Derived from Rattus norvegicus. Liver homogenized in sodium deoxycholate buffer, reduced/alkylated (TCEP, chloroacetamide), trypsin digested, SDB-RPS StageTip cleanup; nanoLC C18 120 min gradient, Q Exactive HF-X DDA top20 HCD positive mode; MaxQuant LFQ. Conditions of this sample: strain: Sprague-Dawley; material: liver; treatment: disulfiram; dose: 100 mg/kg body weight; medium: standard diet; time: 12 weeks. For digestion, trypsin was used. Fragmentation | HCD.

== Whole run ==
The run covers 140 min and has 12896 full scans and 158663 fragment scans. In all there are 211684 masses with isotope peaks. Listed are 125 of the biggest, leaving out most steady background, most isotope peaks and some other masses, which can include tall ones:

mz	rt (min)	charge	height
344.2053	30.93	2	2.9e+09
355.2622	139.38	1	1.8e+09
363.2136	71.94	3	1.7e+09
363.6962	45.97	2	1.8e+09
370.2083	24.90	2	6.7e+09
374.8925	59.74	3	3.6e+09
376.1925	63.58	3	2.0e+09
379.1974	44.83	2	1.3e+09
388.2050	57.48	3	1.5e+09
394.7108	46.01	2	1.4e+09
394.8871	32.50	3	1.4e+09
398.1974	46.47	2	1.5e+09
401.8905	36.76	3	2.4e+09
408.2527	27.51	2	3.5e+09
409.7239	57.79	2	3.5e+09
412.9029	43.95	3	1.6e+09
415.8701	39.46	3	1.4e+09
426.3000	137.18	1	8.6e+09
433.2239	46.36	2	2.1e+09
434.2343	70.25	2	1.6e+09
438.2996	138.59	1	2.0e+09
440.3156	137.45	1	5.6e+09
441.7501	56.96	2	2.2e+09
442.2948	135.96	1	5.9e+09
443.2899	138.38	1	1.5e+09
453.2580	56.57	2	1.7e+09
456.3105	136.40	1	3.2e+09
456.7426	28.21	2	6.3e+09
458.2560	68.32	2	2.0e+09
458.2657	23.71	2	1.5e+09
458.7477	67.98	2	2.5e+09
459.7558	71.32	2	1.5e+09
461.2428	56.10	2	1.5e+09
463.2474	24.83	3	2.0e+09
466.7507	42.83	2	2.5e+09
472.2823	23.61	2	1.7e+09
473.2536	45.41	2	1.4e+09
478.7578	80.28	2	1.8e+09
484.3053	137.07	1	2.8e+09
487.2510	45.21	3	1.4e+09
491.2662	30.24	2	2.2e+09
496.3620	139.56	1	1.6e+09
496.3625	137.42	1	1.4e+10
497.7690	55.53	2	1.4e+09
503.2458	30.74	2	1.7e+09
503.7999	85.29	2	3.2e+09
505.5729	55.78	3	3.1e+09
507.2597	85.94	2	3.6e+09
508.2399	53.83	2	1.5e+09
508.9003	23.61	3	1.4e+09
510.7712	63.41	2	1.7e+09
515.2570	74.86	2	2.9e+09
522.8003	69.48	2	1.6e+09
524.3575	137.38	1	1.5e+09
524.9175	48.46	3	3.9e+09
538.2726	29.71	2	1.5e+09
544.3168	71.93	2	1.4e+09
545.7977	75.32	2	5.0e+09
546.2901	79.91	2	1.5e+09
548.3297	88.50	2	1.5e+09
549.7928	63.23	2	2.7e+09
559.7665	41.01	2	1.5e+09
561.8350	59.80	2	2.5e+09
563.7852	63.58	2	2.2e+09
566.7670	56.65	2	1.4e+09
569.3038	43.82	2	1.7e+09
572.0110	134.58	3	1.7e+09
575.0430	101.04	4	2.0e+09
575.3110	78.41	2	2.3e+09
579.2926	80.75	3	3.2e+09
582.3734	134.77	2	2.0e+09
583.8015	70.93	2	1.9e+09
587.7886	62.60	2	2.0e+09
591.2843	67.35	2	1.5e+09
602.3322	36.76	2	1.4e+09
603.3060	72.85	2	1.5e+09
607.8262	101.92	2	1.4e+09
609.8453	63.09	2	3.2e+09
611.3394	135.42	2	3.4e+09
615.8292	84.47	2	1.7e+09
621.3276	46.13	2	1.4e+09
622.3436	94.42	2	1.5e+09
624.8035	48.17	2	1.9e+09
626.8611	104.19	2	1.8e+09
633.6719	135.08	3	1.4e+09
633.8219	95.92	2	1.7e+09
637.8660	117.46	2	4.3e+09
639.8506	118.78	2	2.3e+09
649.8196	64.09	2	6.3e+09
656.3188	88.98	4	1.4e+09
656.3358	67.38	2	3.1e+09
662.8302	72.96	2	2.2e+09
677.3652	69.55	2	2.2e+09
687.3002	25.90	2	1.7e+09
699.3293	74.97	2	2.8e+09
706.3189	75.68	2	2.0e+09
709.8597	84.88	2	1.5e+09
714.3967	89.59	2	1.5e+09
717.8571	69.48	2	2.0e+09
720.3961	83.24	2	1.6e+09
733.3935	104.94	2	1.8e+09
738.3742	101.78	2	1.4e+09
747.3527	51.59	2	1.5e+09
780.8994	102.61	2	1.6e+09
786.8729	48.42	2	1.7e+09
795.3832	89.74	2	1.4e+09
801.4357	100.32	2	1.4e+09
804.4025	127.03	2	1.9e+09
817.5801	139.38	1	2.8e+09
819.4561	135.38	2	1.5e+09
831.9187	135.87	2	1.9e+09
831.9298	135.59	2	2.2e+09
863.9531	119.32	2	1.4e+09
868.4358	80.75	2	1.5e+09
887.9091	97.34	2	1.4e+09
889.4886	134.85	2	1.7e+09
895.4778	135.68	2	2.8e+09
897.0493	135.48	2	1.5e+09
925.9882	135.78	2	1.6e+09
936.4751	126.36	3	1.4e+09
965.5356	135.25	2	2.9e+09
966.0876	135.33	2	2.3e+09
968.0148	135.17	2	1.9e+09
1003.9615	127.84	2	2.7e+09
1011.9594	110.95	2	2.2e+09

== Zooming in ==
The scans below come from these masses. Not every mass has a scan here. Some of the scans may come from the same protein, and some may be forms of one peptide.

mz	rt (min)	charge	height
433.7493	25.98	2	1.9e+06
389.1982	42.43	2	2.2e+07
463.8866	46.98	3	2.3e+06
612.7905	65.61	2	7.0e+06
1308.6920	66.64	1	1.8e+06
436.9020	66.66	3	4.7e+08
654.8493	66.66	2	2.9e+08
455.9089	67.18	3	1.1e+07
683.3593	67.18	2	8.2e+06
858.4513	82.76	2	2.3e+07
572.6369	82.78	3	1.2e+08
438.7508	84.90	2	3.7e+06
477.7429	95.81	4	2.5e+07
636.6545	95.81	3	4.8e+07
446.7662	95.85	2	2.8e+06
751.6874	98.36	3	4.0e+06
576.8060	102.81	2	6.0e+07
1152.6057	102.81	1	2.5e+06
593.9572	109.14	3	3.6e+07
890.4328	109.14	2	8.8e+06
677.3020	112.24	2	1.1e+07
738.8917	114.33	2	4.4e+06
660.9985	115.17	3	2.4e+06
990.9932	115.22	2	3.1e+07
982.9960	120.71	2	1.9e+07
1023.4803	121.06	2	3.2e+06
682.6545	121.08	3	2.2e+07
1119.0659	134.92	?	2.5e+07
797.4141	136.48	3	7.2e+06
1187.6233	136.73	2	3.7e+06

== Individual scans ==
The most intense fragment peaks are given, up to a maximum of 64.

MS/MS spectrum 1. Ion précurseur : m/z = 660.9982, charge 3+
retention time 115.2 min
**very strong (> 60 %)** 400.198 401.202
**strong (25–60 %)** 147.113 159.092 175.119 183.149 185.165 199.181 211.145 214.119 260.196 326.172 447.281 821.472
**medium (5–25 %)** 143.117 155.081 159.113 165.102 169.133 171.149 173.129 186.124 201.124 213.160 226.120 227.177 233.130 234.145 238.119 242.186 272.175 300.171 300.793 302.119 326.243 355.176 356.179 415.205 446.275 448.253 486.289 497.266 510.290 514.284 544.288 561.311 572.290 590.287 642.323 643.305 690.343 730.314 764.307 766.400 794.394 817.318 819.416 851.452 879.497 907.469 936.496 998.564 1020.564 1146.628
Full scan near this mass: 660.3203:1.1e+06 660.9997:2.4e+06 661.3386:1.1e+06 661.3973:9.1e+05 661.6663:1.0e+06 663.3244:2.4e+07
Identified fragments:
m/z 147.113: y1
m/z 233.130: a2
m/z 234.145: y2
m/z 510.290: y4
m/z 764.307: b7
m/z 817.318: b8-18
m/z 821.472: y7
m/z 936.496: y8
m/z 1146.628: y10
Top candidate: M(+15.99)LQGTC(+57.02)GAPIDPTIYLSK - good, 90%
Source protein: Cytochrome P450 2A1 (Cyp2a1, P11711)

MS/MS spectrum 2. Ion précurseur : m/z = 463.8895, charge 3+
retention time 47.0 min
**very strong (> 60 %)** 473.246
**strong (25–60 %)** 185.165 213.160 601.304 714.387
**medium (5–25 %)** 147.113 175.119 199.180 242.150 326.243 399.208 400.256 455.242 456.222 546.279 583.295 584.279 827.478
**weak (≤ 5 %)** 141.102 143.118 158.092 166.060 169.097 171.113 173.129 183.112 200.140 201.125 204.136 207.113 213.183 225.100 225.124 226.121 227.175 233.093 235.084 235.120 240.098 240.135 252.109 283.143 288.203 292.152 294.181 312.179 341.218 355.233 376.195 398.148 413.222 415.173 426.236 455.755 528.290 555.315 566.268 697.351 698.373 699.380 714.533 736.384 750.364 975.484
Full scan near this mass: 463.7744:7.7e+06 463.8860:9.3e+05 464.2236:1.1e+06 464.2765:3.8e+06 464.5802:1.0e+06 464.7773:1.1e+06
Identified fragments:
m/z 158.092: y1-17
m/z 175.119: y1
m/z 312.179: y2
m/z 398.148: b3-17
m/z 399.208: y3
m/z 415.173: b3
m/z 546.279: y4
m/z 750.364: y6
m/z 975.484: y8
Top candidate: YNHPQGFFSHR - fair, 65%; or anything else - speculative, 35%
Source protein: THO complex subunit 5 homolog (Thoc5, Q68FX7), if the peptide is right

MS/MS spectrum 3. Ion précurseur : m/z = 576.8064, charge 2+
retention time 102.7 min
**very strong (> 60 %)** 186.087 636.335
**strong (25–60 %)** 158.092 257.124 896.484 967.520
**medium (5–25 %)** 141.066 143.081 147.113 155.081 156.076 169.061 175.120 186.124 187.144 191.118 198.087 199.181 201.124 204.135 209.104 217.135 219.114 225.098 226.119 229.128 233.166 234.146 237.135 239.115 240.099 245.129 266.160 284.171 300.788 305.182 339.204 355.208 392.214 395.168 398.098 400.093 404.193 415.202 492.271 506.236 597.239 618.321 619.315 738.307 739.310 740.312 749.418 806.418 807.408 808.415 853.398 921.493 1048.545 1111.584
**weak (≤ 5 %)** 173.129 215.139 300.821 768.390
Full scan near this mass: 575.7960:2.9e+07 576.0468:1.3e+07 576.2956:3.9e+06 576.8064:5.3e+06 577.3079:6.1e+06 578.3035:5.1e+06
Identified fragments:
m/z 143.081: int. AA
m/z 147.113: y1
m/z 158.092: a2
m/z 169.061: b2-17
m/z 186.087: b2
m/z 186.124: y2-18
m/z 191.118: int. AF-28
m/z 204.135: y2
m/z 217.135: int. PF-28
m/z 219.114: int. AF
m/z 229.128: a3
m/z 239.115: b3-18
m/z 240.099: b3-17
m/z 245.129: int. PF
m/z 257.124: b3
m/z 305.182: y3
m/z 392.214: y4
m/z 404.193: b4
m/z 618.321: y6-18
m/z 636.335: y6
m/z 749.418: y7
m/z 896.484: y8
m/z 967.520: y9
Top candidate: NAAFLPFSTGK - firm, 99%
Source protein: Cytochrome P450 2A1 (Cyp2a1, P11711)

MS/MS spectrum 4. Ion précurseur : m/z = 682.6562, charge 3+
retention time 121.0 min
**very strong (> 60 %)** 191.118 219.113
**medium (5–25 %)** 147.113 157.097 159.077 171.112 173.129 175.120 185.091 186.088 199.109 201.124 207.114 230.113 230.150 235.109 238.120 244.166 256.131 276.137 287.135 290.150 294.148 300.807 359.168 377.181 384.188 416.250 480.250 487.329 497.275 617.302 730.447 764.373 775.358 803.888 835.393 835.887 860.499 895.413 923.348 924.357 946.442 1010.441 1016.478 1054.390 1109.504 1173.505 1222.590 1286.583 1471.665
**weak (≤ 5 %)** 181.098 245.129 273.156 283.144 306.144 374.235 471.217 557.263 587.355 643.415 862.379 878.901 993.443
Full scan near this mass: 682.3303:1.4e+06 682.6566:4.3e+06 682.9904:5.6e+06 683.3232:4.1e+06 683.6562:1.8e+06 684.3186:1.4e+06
Identified fragments:
m/z 147.113: y1
m/z 157.097: int. SP-28
m/z 159.077: int. AS
m/z 171.112: int. PT-28
m/z 181.098: int. PT-18
m/z 185.091: int. SP
m/z 186.088: int. GQ
m/z 191.118: a2
m/z 199.109: int. PT
m/z 219.113: b2
m/z 230.113: int. AAS
m/z 230.150: y2-64
m/z 238.120: int. ASP-18
m/z 256.131: int. ASP
m/z 276.137: y2-18
m/z 287.135: int. TGQ
m/z 290.150: b3
m/z 294.148: y2
m/z 359.168: b4-18
m/z 377.181: b4
m/z 384.188: int. PTGQ
m/z 416.250: y4-64
m/z 480.250: y4
m/z 497.275: int. PTGQL
m/z 557.263: b6-18
m/z 617.302: y5
m/z 764.373: y6
m/z 835.393: y14^2
m/z 878.901: y15^2
m/z 895.413: y7
m/z 946.442: y8-64
m/z 1010.441: y8
m/z 1109.504: y9-64
m/z 1173.505: y9
m/z 1222.590: y10-64
m/z 1286.583: y10
m/z 1471.665: y12
Top candidate: FAASPTGQLYDMFHSVM(+15.99)K - firm, 99%
Source protein: Cytochrome P450 2A1 (Cyp2a1, P11711)

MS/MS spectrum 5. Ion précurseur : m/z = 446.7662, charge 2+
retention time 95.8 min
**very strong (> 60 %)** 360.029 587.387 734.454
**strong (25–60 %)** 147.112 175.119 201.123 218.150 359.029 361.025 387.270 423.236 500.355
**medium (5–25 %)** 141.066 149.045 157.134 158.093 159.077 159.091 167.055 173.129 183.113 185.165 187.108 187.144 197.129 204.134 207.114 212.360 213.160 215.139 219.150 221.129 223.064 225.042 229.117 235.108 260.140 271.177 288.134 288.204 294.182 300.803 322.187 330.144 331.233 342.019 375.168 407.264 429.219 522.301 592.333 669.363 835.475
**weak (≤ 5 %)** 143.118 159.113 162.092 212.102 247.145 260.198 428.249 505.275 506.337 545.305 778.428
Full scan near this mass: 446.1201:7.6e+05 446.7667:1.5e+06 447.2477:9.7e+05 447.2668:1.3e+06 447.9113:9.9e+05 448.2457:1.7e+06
Identified fragments:
m/z 141.066: b2-18
m/z 158.093: y1-17
m/z 159.077: b2
m/z 175.119: y1
m/z 271.177: y2-17
m/z 288.134: b3-18
m/z 288.204: y2
m/z 375.168: b4-18
m/z 387.270: y3
m/z 500.355: y4
m/z 587.387: y5
m/z 734.454: y6
Top candidate: GTFSLVIR - firm, 99%
Source protein: Myosin light chain kinase, smooth muscle (Mylk, D3ZFU9)

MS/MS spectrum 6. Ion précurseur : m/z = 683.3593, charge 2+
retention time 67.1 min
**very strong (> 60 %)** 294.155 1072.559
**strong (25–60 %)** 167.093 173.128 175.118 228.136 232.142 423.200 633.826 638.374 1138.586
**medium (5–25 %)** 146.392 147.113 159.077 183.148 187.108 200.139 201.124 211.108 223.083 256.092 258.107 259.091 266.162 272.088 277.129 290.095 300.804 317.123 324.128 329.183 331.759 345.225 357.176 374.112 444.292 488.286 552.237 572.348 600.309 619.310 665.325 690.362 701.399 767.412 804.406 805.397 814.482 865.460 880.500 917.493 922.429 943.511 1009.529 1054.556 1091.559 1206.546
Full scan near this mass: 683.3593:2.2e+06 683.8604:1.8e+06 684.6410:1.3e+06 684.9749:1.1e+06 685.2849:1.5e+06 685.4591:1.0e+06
Identified fragments:
m/z 175.118: y1
m/z 200.139: int. QV-28
m/z 228.136: int. QV
m/z 232.142: y2
m/z 258.107: int. EQ
m/z 259.091: int. EE
m/z 266.162: a2
m/z 294.155: b2
m/z 324.128: int. H(+57.02)E
m/z 345.225: y3
m/z 357.176: int. EQV
m/z 423.200: b3
m/z 444.292: y4
m/z 552.237: b4
m/z 572.348: y5
m/z 633.826: y10^2
m/z 665.325: b5
m/z 701.399: y6
m/z 814.482: y7
m/z 922.429: b7
m/z 943.511: y8
m/z 1054.556: y9-18
m/z 1072.559: y9
Top candidate: VH(+57.02)EEIEQVIGR - fair, 75%; or anything else - speculative, 25%
Source protein: Cytochrome P450 2A1 (Cyp2a1, P11711), if the peptide is right

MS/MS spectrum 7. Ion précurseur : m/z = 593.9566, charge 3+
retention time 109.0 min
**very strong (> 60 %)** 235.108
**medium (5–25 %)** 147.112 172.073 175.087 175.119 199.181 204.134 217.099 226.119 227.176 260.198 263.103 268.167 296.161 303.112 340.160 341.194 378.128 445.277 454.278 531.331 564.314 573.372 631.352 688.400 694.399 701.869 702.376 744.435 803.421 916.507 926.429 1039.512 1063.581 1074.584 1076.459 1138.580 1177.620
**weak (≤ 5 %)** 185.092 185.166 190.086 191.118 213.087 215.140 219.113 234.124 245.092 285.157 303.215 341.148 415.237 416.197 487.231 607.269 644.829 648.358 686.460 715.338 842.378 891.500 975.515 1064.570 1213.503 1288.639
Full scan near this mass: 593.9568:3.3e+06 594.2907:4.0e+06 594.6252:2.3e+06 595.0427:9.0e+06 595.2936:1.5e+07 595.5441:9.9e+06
Identified fragments:
m/z 147.112: y1
m/z 185.092: int. DP-28
m/z 213.087: int. DP
m/z 226.119: int. PQ
m/z 235.108: a2
m/z 245.092: b2-18
m/z 260.198: y2
m/z 263.103: b2
m/z 340.160: int. PQN
m/z 341.148: int. DPQ
m/z 378.128: b3
m/z 445.277: y4
m/z 487.231: int. PQNF
m/z 573.372: y5
m/z 644.829: y11-17^2
m/z 688.400: y6
m/z 701.869: y12^2
m/z 702.376: y12^2+i
m/z 715.338: int. PQNFLD
m/z 803.421: y7
m/z 916.507: y8
m/z 1063.581: y9
m/z 1177.620: y10
m/z 1288.639: y11-17
Top candidate: DFDPQNFLDDKGQLK - firm, 99%
Source protein: Cytochrome P450 2A1 (Cyp2a1, P11711)
Further peaks fit a co-eluting peptide: LLGNMIVIMM(+15.99)GHHLGK (3+), giving y2 204.134, b2 227.176, y4 454.278, y6 648.358, y8 926.429, y9 1039.512, y10 1138.580

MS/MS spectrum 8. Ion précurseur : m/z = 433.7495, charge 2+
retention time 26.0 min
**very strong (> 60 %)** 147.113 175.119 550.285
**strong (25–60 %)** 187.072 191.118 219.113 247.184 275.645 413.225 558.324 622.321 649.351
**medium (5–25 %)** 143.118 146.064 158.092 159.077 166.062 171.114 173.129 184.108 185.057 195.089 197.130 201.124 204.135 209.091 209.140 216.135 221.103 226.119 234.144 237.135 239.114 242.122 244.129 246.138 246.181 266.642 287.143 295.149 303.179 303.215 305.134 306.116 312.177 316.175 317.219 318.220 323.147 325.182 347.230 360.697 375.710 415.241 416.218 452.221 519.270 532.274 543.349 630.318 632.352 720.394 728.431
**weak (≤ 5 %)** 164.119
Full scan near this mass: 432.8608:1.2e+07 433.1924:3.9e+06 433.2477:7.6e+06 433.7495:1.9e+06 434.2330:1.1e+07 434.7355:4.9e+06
Identified fragments:
m/z 147.113: y1
m/z 195.089: b2
m/z 216.135: y2-18
m/z 234.144: y2
m/z 295.149: a3
m/z 305.134: b3-18
m/z 306.116: b3-17
m/z 323.147: b3
m/z 347.230: y3
m/z 519.270: b5
m/z 543.349: y5
m/z 632.352: b6
m/z 728.431: y7
Top candidate: HGQPVLSK with an M+1 precursor - firm, 99%
Source protein: Myosin light chain kinase, smooth muscle (Mylk, D3ZFU9)

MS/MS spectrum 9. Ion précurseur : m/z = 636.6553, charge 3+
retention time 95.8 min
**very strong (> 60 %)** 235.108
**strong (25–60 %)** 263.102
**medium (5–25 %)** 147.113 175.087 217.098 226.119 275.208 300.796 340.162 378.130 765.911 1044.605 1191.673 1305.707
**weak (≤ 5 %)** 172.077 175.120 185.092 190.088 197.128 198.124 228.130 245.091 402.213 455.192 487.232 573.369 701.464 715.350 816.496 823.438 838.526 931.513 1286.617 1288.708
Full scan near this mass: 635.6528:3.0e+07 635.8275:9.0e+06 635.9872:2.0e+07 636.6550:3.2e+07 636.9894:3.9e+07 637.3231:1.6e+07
Compared with scan 7, the neutral mass is about 128.10 Da heavier. The peaks in common include that scan's b2, b3 and y1. Moved by the same mass: that scan's y4 to 573.369 (y5 here), y5 to 701.464 (y6 here), y6 to 816.496 (y7 here), y7 to 931.513 (y8 here), y8 to 1044.605 (y9 here).
Identified fragments:
m/z 147.113: y1
m/z 198.124: int. PQ-28
m/z 226.119: int. PQ
m/z 235.108: a2
m/z 245.091: b2-18
m/z 263.102: b2
m/z 275.208: y2
m/z 340.162: int. PQN
m/z 378.130: b3
m/z 487.232: int. PQNF
m/z 573.369: y5
m/z 701.464: y6
m/z 765.911: y13^2
m/z 816.496: y7
m/z 823.438: y14^2
m/z 931.513: y8
m/z 1044.605: y9
m/z 1191.673: y10
m/z 1288.708: y11-17
m/z 1305.707: y11
Top candidate: DFDPQNFLDDKGQLKK - firm, 99%
Source protein: Cytochrome P450 2A1 (Cyp2a1, P11711)

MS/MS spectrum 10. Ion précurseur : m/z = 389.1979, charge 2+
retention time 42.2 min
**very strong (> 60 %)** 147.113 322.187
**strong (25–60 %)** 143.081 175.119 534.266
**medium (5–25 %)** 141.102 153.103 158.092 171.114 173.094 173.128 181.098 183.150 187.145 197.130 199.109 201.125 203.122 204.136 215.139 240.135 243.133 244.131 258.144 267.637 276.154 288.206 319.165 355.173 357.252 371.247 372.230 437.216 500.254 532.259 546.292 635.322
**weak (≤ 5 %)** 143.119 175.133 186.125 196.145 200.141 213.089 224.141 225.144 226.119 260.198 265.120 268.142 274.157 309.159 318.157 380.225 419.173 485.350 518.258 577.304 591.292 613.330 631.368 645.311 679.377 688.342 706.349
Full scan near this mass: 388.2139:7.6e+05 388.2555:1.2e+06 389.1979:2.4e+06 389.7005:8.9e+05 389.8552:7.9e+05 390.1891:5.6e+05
Identified fragments:
m/z 143.081: b2
m/z 158.092: y1-17
m/z 175.119: y1
m/z 226.119: b3-18
m/z 244.131: b3
m/z 267.637: y4^2
m/z 309.159: y5-18^2
m/z 318.157: y5^2
m/z 322.187: y2
m/z 437.216: y3
m/z 534.266: y4
m/z 635.322: y5
m/z 688.342: y6-18
m/z 706.349: y6
Top candidate: AATPDFR - firm, 99%
Source protein: Myosin light chain kinase, smooth muscle (Mylk, D3ZFU9)

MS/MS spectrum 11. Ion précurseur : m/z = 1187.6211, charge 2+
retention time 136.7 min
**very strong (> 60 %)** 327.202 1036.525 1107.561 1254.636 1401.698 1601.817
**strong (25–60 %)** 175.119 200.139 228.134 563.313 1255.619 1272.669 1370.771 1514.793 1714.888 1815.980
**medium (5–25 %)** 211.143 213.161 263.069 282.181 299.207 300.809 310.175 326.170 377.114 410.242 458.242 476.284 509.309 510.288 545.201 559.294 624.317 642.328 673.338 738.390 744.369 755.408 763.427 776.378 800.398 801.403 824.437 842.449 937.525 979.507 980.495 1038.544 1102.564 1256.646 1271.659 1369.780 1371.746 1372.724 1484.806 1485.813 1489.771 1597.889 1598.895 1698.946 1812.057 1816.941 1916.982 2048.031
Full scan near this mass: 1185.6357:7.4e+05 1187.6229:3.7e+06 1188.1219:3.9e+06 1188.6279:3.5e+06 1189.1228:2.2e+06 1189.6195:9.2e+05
Identified fragments:
m/z 175.119: y1
m/z 200.139: a2
m/z 213.161: int. LV
m/z 228.134: b2
m/z 299.207: a3
m/z 310.175: b3-17
m/z 327.202: b3
m/z 458.242: b4
m/z 476.284: y4
m/z 559.294: b5
m/z 563.313: y5
m/z 642.328: b6-18
m/z 755.408: b7-18
m/z 763.427: y7
m/z 801.403: y15^2
m/z 842.449: b8-18
m/z 979.507: y9
m/z 1036.525: y10
m/z 1107.561: y11
m/z 1254.636: y12
m/z 1401.698: y13
m/z 1514.793: y14
m/z 1601.817: y15
m/z 1714.888: y16
m/z 1916.982: y18
m/z 2048.031: y19
Top candidate: NLVMTTLSLFFAGSETVSSTLR - firm, 99%
Source protein: Cytochrome P450 2A1 (Cyp2a1, P11711)

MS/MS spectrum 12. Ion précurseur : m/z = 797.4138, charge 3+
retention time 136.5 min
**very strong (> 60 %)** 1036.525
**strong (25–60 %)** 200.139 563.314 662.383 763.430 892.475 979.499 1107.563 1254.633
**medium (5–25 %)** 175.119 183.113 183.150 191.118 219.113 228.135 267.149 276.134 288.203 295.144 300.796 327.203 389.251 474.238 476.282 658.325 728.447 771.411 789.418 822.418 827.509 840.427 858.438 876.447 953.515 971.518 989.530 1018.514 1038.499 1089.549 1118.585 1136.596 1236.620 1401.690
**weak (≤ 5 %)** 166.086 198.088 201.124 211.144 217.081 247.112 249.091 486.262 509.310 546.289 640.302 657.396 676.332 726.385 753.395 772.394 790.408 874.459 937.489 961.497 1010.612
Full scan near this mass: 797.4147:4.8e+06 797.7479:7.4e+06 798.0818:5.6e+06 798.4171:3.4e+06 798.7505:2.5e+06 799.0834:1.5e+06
Relative to scan 11, the neutral mass is about 15.99 Da heavier. Recurring here: that scan's y4, y5, y7, y9, y10, y11, y12 and y13. Moved by the same mass: scan 11's b4 to 474.238.
Identified fragments:
m/z 175.119: y1
m/z 183.113: int. LS-18
m/z 191.118: int. FA-28
m/z 200.139: a2
m/z 201.124: int. LS
m/z 217.081: int. SE
m/z 219.113: int. FA
m/z 228.135: b2
m/z 247.112: int. VM(+15.99)
m/z 249.091: int. M(+15.99)T
m/z 267.149: int. FF-28
m/z 276.134: int. FAG
m/z 288.203: y2
m/z 295.144: int. FF
m/z 327.203: b3
m/z 389.251: y3
m/z 474.238: b4
m/z 476.282: y4
m/z 546.289: y5-17
m/z 563.314: y5
m/z 658.325: b6-18
m/z 662.383: y6
m/z 676.332: b6
m/z 763.430: y7
m/z 771.411: b7-18
m/z 772.394: b7-17
m/z 789.418: b7
m/z 858.438: b8-18
m/z 874.459: y8-18
m/z 876.447: b8
m/z 892.475: y8
m/z 961.497: y9-18
m/z 971.518: b9-18
m/z 979.499: y9
m/z 989.530: b9
m/z 1018.514: y10-18
m/z 1036.525: y10
m/z 1089.549: y11-18
m/z 1107.563: y11
m/z 1118.585: b10-18
m/z 1136.596: b10
m/z 1236.620: y12-18
m/z 1254.633: y12
m/z 1401.690: y13
Top candidate: NLVM(+15.99)TTLSLFFAGSETVSSTLR - firm, 99%
Source protein: Cytochrome P450 2A1 (Cyp2a1, P11711)

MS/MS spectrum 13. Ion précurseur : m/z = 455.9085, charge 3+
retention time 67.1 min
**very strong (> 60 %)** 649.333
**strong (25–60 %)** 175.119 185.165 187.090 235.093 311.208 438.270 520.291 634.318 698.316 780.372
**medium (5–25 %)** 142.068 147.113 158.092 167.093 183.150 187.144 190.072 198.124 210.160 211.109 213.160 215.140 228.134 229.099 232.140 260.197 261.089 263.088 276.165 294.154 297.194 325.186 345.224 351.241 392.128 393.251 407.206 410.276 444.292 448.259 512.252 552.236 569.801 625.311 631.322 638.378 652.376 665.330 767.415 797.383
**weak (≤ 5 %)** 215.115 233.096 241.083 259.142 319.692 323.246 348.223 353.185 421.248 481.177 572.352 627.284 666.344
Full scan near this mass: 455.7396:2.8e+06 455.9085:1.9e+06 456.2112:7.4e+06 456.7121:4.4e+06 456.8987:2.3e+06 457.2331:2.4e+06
Identified fragments:
m/z 158.092: y1-17
m/z 175.119: y1
m/z 215.115: y2-17
m/z 232.140: y2
m/z 294.154: b2
m/z 345.224: y3
m/z 444.292: y4
m/z 552.236: b4
m/z 572.352: y5
m/z 625.311: y10-17^2
m/z 665.330: b5
Top candidate: VH(+57.02)EEIEQVIGR - speculative, 25%; or (+57.02)-VHEEIEQVIGR - speculative, 15%; or anything else - tentative, 60%
Source protein: Cytochrome P450 2A1 (Cyp2a1, P11711), if the peptide is right

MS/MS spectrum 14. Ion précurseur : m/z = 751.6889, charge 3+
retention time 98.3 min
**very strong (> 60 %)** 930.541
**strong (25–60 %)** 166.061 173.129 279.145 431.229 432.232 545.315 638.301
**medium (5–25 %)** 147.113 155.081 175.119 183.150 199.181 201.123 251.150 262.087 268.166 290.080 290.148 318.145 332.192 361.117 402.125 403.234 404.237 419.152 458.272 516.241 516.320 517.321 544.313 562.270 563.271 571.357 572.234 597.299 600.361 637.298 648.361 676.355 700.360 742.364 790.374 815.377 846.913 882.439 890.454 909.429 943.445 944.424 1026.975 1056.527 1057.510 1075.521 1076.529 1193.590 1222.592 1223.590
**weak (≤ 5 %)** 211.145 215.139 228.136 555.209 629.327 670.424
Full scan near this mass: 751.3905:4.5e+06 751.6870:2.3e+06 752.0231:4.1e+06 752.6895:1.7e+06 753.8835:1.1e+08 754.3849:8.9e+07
Identified fragments:
m/z 173.129: a2
m/z 175.119: y1
m/z 201.123: b2
m/z 290.148: y2
m/z 361.117: int. C(+57.02)EA
m/z 516.241: y4
m/z 597.299: y10^2
m/z 629.327: y5
m/z 700.360: y6
m/z 815.377: y7
m/z 846.913: y15^2
m/z 882.439: y16^2
m/z 909.429: b17-17^2
m/z 943.445: y8
m/z 1026.975: y18^2
m/z 1056.527: y9
m/z 1193.590: y10
Top candidate: SIC(+57.02)EAGEAELHIQDALPEDR - firm, 99%
Source protein: Myosin light chain kinase, smooth muscle (Mylk, D3ZFU9)

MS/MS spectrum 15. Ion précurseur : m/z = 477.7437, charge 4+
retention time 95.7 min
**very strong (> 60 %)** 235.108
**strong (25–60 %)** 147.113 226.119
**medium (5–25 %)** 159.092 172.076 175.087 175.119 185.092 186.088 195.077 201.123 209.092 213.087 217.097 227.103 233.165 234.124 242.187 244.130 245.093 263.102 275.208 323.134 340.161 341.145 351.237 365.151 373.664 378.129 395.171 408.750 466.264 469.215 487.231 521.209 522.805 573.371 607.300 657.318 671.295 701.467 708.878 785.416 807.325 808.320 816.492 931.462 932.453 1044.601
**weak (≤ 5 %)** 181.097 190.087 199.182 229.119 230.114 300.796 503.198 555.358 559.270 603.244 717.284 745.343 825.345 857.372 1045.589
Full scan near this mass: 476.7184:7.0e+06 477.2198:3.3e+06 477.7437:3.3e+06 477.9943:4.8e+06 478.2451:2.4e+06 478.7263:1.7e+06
The same neutral mass as scan 9, in a different charge state and at about the same time. Shared peaks include that scan's b2, b3, y1, y2, y5, y6, y7 and y9.
Identified fragments:
m/z 147.113: y1
m/z 185.092: int. DP-28
m/z 186.088: int. GQ
m/z 201.123: int. LD-28
m/z 213.087: int. DP
m/z 226.119: int. PQ
m/z 229.119: int. LD
m/z 235.108: a2
m/z 242.187: int. LK
m/z 244.130: int. DK
m/z 245.093: b2-18
m/z 263.102: b2
m/z 275.208: y2
m/z 340.161: int. PQN
m/z 341.145: int. DPQ
m/z 351.237: y6^2
m/z 378.129: b3
m/z 408.750: y7^2
m/z 466.264: y8^2
m/z 487.231: int. PQNF
m/z 522.805: y9^2
m/z 573.371: y5
m/z 603.244: b5
m/z 701.467: y6
m/z 708.878: y12-17^2
m/z 717.284: b6
m/z 816.492: y7
m/z 1044.601: y9
Top candidate: DFDPQNFLDDKGQLKK - firm, 99%
Source protein: Cytochrome P450 2A1 (Cyp2a1, P11711)

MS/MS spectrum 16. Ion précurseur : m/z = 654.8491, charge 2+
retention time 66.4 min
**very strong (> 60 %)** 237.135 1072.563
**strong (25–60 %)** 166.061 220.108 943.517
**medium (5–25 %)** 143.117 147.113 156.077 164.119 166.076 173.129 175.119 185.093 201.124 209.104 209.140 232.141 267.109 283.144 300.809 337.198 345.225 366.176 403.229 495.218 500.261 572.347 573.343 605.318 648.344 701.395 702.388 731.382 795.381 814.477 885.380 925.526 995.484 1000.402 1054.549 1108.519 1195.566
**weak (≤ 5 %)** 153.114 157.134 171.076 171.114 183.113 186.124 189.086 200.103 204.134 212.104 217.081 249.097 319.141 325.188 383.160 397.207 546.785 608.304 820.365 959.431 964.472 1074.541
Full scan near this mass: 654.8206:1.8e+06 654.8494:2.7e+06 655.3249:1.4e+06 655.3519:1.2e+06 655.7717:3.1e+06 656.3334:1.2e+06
Identified fragments:
m/z 143.117: int. IG-28
m/z 171.114: int. IG
m/z 175.119: y1
m/z 209.140: a2
m/z 232.141: y2
m/z 237.135: b2
m/z 249.097: int. HE-18
m/z 267.109: int. HE
m/z 345.225: y3
m/z 366.176: b3
m/z 495.218: b4
m/z 572.347: y5
m/z 605.318: y10^2
m/z 608.304: b5
m/z 701.395: y6
m/z 814.477: y7
m/z 943.517: y8
m/z 964.472: b8
m/z 1054.549: y9-18
m/z 1072.563: y9
Top candidate: VHEEIEQVIGR - firm, 99%
Source protein: Cytochrome P450 2A1 (Cyp2a1, P11711)

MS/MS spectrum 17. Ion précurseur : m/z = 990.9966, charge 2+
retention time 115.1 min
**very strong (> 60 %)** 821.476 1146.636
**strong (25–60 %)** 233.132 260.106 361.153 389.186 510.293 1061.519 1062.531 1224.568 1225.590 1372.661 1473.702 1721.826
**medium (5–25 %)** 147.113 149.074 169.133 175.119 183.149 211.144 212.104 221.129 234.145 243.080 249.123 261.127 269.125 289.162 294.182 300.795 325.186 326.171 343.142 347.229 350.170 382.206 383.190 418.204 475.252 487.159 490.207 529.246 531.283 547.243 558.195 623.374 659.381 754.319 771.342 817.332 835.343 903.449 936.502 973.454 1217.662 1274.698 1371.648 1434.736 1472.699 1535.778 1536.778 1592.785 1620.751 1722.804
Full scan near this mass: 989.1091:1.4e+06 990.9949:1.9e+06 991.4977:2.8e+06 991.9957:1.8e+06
Same neutral mass as scan 1, at another charge and at about the same time. Recurring here: that scan's y1, y2, y4, y7, y8 and y10.
Identified fragments:
m/z 147.113: y1
m/z 183.149: int. PI-28
m/z 211.144: int. PI
m/z 233.132: a2
m/z 234.145: y2
m/z 261.127: b2
m/z 325.186: b3-64
m/z 326.171: int. PID
m/z 347.229: y3
m/z 382.206: b4-64
m/z 389.186: b3
m/z 475.252: int. PTIY
m/z 510.293: y4
m/z 529.246: b5-18
m/z 623.374: y5
m/z 771.342: b8-64
m/z 817.332: b8-18
m/z 821.476: y7
m/z 835.343: b8
m/z 936.502: y8
m/z 1146.636: y10
m/z 1274.698: y12
m/z 1434.736: y13
m/z 1535.778: y14
m/z 1536.778: y14+i
m/z 1592.785: y15
Top candidate: M(+15.99)LQGTC(+57.02)GAPIDPTIYLSK - firm, 99%
Source protein: Cytochrome P450 2A1 (Cyp2a1, P11711)

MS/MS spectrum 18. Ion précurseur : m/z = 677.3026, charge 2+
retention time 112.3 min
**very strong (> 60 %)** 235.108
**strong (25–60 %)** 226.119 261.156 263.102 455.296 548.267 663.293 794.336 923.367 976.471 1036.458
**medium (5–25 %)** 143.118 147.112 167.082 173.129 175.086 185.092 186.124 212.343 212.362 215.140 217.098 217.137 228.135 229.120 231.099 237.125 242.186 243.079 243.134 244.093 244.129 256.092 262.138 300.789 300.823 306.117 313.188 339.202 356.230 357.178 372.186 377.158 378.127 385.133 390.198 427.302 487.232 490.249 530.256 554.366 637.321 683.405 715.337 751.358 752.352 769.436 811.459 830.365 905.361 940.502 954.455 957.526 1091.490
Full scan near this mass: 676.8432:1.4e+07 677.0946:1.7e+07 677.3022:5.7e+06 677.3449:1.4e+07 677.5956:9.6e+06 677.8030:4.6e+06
Compared with scan 7, this peptide measures about 426.26 Da lighter. Shared peaks include scan 7's b2, b3 and y1. Shifted by that mass: that scan's y6 to 262.138 (y2 here), y8 to 490.249 (y4 here), y9 to 637.321 (y5 here), y10 to 751.358 (y6 here).
Identified fragments:
m/z 147.112: y1
m/z 235.108: a2
m/z 244.129: y2-18
m/z 262.138: y2
m/z 263.102: b2
m/z 378.127: b3
m/z 487.232: int. PQNF
m/z 490.249: y4
m/z 637.321: y5
m/z 715.337: int. PQNFLD
m/z 751.358: y6
m/z 976.471: y8
m/z 1091.490: y9
Top candidate: DFDPQNFLDDK - firm, 99%
Source protein: Cytochrome P450 2A1 (Cyp2a1, P11711)
Further peaks fit a co-eluting peptide: KLNVVEQEKIDQLMIEMDGTENK (4+), giving b2 242.186, y2 261.156, b3 356.230, y3 390.198, b4 455.296, y5 548.267, b5 554.366, y6 663.293, b6 683.405, y7 794.336, b7 811.459, b8 940.502, y9 1036.458

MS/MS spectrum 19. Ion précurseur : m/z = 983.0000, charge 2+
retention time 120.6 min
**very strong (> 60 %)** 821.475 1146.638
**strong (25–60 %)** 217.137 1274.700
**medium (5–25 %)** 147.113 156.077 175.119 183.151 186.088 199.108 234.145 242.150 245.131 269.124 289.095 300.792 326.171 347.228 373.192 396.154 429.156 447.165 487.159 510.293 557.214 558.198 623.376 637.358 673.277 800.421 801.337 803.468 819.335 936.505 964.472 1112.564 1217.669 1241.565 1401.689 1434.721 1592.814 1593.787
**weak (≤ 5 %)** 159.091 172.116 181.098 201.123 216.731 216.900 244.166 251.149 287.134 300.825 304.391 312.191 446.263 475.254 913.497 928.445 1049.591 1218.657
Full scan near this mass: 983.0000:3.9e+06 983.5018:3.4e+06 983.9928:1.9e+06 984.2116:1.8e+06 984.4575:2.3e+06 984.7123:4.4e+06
Relative to scan 1, the neutral mass is about 15.99 Da lighter. Shared peaks include that scan's y1, y2, y4, y7, y8 and y10.
Identified fragments:
m/z 147.113: y1
m/z 181.098: int. PT-18
m/z 186.088: int. QG
m/z 199.108: int. PT
m/z 201.123: int. LS
m/z 217.137: a2
m/z 234.145: y2
m/z 242.150: int. LQ
m/z 245.131: b2
m/z 269.124: int. QGT-18
m/z 287.134: int. QGT
m/z 289.095: int. C(+57.02)GA
m/z 312.191: int. PTI
m/z 326.171: int. PID
m/z 347.228: y3
m/z 373.192: b3
m/z 447.165: int. QGTC(+57.02)
m/z 475.254: int. PTIY
m/z 510.293: y4
m/z 623.376: y5
m/z 637.358: int. PIDPTI
m/z 673.277: b6-18
m/z 801.337: b8-18
m/z 803.468: y7-18
m/z 821.475: y7
m/z 936.505: y8
m/z 1049.591: y9
m/z 1146.638: y10
m/z 1217.669: y11
m/z 1241.565: b12
m/z 1274.700: y12
m/z 1434.721: y13
m/z 1592.814: y15
Top candidate: MLQGTC(+57.02)GAPIDPTIYLSK - firm, 99%
Source protein: Cytochrome P450 2A1 (Cyp2a1, P11711)

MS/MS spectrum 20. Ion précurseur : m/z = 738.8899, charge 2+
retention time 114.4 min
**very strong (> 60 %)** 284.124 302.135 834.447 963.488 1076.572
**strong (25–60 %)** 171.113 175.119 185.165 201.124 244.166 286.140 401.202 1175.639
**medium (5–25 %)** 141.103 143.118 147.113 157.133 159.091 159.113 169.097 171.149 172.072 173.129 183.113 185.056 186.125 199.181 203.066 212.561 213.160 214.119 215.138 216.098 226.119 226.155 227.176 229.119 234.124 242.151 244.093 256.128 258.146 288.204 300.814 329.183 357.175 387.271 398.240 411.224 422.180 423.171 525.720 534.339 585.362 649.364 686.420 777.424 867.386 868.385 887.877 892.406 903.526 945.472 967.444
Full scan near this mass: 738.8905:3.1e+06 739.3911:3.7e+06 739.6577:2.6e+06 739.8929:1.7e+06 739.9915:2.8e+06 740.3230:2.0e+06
Identified fragments:
m/z 175.119: y1
m/z 185.056: b2-18
m/z 185.165: int. VI-28
m/z 203.066: b2
m/z 213.160: int. VI
m/z 216.098: int. QD-28
m/z 244.093: int. QD
m/z 284.124: b3-18
m/z 288.204: y2
m/z 302.135: b3
m/z 387.271: y3
m/z 401.202: b4
m/z 534.339: y4
m/z 649.364: y5
m/z 777.424: y6
m/z 834.447: y7
m/z 945.472: y8-18
m/z 963.488: y8
m/z 1076.572: y9
m/z 1175.639: y10
Top candidate: DSVVIEGQDFVLR - firm, 99%
Source protein: Myosin light chain kinase, smooth muscle (Mylk, D3ZFU9)

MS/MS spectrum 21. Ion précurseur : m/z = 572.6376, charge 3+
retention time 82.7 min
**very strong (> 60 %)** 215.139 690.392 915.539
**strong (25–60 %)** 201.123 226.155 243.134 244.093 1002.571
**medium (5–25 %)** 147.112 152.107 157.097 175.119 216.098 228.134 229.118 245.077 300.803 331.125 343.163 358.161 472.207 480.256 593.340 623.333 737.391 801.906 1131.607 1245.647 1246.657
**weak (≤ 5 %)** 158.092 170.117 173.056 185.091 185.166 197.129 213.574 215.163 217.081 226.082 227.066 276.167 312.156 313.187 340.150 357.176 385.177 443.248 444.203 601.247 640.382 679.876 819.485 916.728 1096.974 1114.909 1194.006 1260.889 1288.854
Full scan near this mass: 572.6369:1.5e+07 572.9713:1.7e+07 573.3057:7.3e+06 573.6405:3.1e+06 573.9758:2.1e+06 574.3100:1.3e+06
Identified fragments:
m/z 157.097: int. SP-28
m/z 158.092: y1-17
m/z 175.119: y1
m/z 185.091: int. SP
m/z 201.123: int. DI-28
m/z 215.139: a2
m/z 216.098: int. NE-28
m/z 217.081: int. ES
m/z 226.082: int. NE-18
m/z 226.155: int. PK
m/z 227.066: int. ED-18
m/z 228.134: int. IN
m/z 229.118: int. DI
m/z 243.134: b2
m/z 244.093: int. NE
m/z 245.077: int. ED
m/z 276.167: y2
m/z 313.187: int. SPK
m/z 331.125: int. NES
m/z 340.150: b3-18
m/z 343.163: int. DIN
m/z 357.176: int. INE
m/z 358.161: b3
m/z 472.207: int. EDIN
m/z 480.256: y4
m/z 593.340: y5
m/z 623.333: y11^2
m/z 640.382: int. PKPLGF
m/z 679.876: y12^2
m/z 690.392: y6
m/z 737.391: y13^2
m/z 801.906: y14^2
m/z 915.539: y8
m/z 1002.571: y9
m/z 1131.607: y10
m/z 1245.647: y11
m/z 1246.657: y11+i
Top candidate: LEDINESPKPLGFTR - firm, 99%
Source protein: Cytochrome P450 2A1 (Cyp2a1, P11711)

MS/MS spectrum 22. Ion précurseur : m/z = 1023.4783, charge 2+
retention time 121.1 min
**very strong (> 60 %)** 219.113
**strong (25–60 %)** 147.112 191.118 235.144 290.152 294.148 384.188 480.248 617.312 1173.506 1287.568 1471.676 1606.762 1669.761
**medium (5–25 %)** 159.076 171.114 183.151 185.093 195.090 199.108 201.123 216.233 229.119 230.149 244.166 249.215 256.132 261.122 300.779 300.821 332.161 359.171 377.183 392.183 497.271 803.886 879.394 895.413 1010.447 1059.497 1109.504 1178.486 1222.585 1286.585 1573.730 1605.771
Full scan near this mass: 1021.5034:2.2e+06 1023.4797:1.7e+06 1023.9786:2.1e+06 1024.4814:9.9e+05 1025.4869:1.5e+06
The same neutral mass as scan 4, at another charge and at about the same time. Recurring here: scan 4's y2, y4, y5, y7, y8, y9, y10 and y12.
Identified fragments:
m/z 147.112: y1
m/z 159.076: int. AS
m/z 171.114: int. PT-28
m/z 185.093: int. SP
m/z 191.118: a2
m/z 199.108: int. PT
m/z 219.113: b2
m/z 230.149: y2-64
m/z 290.152: b3
m/z 294.148: y2
m/z 359.171: b4-18
m/z 377.183: b4
m/z 384.188: int. PTGQ
m/z 392.183: int. LYD
m/z 480.248: y4
m/z 497.271: int. PTGQL
m/z 617.312: y5
m/z 895.413: y7
m/z 1010.447: y8
m/z 1109.504: y9-64
m/z 1173.506: y9
m/z 1222.585: y10-64
m/z 1286.585: y10
m/z 1471.676: y12
m/z 1605.771: y14-64
m/z 1606.762: y14-64+i
m/z 1669.761: y14
Top candidate: FAASPTGQLYDMFHSVM(+15.99)K - firm, 99%
Source protein: Cytochrome P450 2A1 (Cyp2a1, P11711)

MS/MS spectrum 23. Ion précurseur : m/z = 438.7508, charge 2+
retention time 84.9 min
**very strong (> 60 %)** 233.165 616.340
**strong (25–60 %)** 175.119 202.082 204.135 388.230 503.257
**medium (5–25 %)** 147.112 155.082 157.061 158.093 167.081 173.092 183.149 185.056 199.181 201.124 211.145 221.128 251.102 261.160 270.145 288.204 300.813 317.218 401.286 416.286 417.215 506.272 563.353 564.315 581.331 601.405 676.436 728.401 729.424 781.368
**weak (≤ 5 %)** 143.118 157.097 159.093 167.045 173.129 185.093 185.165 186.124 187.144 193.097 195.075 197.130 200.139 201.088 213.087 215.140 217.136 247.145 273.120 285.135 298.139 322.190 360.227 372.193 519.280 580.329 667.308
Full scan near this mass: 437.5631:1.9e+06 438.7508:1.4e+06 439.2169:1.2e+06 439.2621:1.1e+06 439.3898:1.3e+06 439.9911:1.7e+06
Identified fragments:
m/z 157.097: int. GV
m/z 158.093: y1-17
m/z 175.119: y1
m/z 233.165: a2
m/z 261.160: b2
m/z 388.230: y4
m/z 503.257: y5
m/z 616.340: y6
m/z 729.424: y7
Top candidate: FLLDGGVR - firm, 99%
Source protein: Myosin light chain kinase, smooth muscle (Mylk, D3ZFU9)

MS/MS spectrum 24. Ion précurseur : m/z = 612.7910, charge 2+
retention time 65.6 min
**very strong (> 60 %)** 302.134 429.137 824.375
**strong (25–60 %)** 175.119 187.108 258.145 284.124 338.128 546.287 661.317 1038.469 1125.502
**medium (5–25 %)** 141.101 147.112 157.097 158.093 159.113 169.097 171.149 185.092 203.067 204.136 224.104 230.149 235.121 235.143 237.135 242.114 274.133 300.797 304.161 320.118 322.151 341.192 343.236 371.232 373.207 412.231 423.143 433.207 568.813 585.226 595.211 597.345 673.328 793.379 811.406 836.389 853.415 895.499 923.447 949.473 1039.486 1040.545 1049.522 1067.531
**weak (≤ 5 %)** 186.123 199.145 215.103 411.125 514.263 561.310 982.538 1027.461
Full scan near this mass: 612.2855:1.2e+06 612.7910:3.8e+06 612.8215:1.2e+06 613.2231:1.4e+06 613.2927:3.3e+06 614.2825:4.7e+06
Identified fragments:
m/z 158.093: y1-17
m/z 159.113: a2
m/z 169.097: b2-18
m/z 175.119: y1
m/z 187.108: b2
m/z 203.067: int. SD
m/z 215.103: int. DV
m/z 284.124: b3-18
m/z 302.134: b3
m/z 304.161: y2
m/z 322.151: y5-18^2
m/z 433.207: y3
m/z 546.287: y4
m/z 661.317: y5
m/z 824.375: y6
m/z 923.447: y7
m/z 1038.469: y8
m/z 1125.502: y9
Top candidate: VSDVYDIEER - firm, 99%
Source protein: Myosin light chain kinase, smooth muscle (Mylk, D3ZFU9)

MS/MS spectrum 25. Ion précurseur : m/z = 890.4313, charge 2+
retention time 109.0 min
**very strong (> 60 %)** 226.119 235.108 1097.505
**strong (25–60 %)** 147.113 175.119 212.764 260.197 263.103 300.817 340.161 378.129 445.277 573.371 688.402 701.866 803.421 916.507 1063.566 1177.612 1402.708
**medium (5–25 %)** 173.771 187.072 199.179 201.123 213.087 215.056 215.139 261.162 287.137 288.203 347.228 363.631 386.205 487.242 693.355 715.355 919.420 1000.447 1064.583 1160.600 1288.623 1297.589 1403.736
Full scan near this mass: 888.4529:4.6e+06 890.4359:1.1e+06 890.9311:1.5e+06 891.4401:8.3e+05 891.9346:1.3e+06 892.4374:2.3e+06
Same neutral mass as scan 7, in a different charge state and at about the same time. Recurring here: scan 7's y4, y5, y6, y7, y8, y9, y10 and y12^2.
Identified fragments:
m/z 147.113: y1
m/z 213.087: int. DP
m/z 226.119: int. PQ
m/z 235.108: a2
m/z 260.197: y2
m/z 261.162: int. FL
m/z 263.103: b2
m/z 340.161: int. PQN
m/z 378.129: b3
m/z 445.277: y4
m/z 573.371: y5
m/z 688.402: y6
m/z 693.355: y12-17^2
m/z 701.866: y12^2
m/z 803.421: y7
m/z 916.507: y8
m/z 1063.566: y9
m/z 1160.600: y10-17
m/z 1177.612: y10
m/z 1402.708: y12
Top candidate: DFDPQNFLDDKGQLK - firm, 99%
Source protein: Cytochrome P450 2A1 (Cyp2a1, P11711)

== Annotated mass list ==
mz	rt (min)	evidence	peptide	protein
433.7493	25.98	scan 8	HGQPVLSK with an M+1 precursor	Mylk
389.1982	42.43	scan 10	AATPDFR	Mylk
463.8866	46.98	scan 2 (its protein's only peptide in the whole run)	YNHPQGFFSHR (uncertain)	Thoc5, if the peptide is right (rests on one peptide)
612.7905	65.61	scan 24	VSDVYDIEER	Mylk
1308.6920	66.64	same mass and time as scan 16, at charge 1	VHEEIEQVIGR	Cyp2a1
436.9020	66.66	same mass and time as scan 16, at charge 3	VHEEIEQVIGR	Cyp2a1
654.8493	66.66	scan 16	VHEEIEQVIGR	Cyp2a1
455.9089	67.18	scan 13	VH(+57.02)EEIEQVIGR (only a guess)	Cyp2a1, if the peptide is right
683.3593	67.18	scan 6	VH(+57.02)EEIEQVIGR (uncertain)	Cyp2a1, if the peptide is right
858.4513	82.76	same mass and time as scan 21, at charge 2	LEDINESPKPLGFTR	Cyp2a1
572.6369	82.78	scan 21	LEDINESPKPLGFTR	Cyp2a1
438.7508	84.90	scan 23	FLLDGGVR	Mylk
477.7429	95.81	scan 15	DFDPQNFLDDKGQLKK	Cyp2a1
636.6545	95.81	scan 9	DFDPQNFLDDKGQLKK	Cyp2a1
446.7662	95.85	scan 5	GTFSLVIR	Mylk
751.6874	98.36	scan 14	SIC(+57.02)EAGEAELHIQDALPEDR	Mylk
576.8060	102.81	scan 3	NAAFLPFSTGK	Cyp2a1
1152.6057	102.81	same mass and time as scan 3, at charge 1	NAAFLPFSTGK	Cyp2a1
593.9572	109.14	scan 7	DFDPQNFLDDKGQLK	Cyp2a1
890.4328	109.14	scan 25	DFDPQNFLDDKGQLK	Cyp2a1
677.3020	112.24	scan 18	DFDPQNFLDDK	Cyp2a1
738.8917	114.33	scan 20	DSVVIEGQDFVLR	Mylk
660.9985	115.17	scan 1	M(+15.99)LQGTC(+57.02)GAPIDPTIYLSK	Cyp2a1
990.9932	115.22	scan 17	M(+15.99)LQGTC(+57.02)GAPIDPTIYLSK	Cyp2a1
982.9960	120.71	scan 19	MLQGTC(+57.02)GAPIDPTIYLSK	Cyp2a1
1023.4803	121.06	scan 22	FAASPTGQLYDMFHSVM(+15.99)K	Cyp2a1
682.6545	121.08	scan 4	FAASPTGQLYDMFHSVM(+15.99)K	Cyp2a1
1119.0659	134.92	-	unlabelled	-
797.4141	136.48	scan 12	NLVM(+15.99)TTLSLFFAGSETVSSTLR	Cyp2a1
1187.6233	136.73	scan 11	NLVMTTLSLFFAGSETVSSTLR	Cyp2a1

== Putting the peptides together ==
- Scans 1, 3, 4, 7, 9, 11, 12, 15, 16, 17, 18, 19, 21, 22 and 25: 9 peptides of Cytochrome P450 2A1 (Cyp2a1, P11711). These scans cover residues 158-175, 210-227, 288-309, 325-335, 408-434 and 466-480 of its 492 residues. Scans 6 and 13 may belong here too.
- Scans 5, 8, 10, 14, 20, 23 and 24: 7 peptides of Myosin light chain kinase, smooth muscle (Mylk, D3ZFU9). These scans cover residues 88-103, 140-147, 518-530, 555-574, 972-978 and 1503-1512 of its 1961 residues.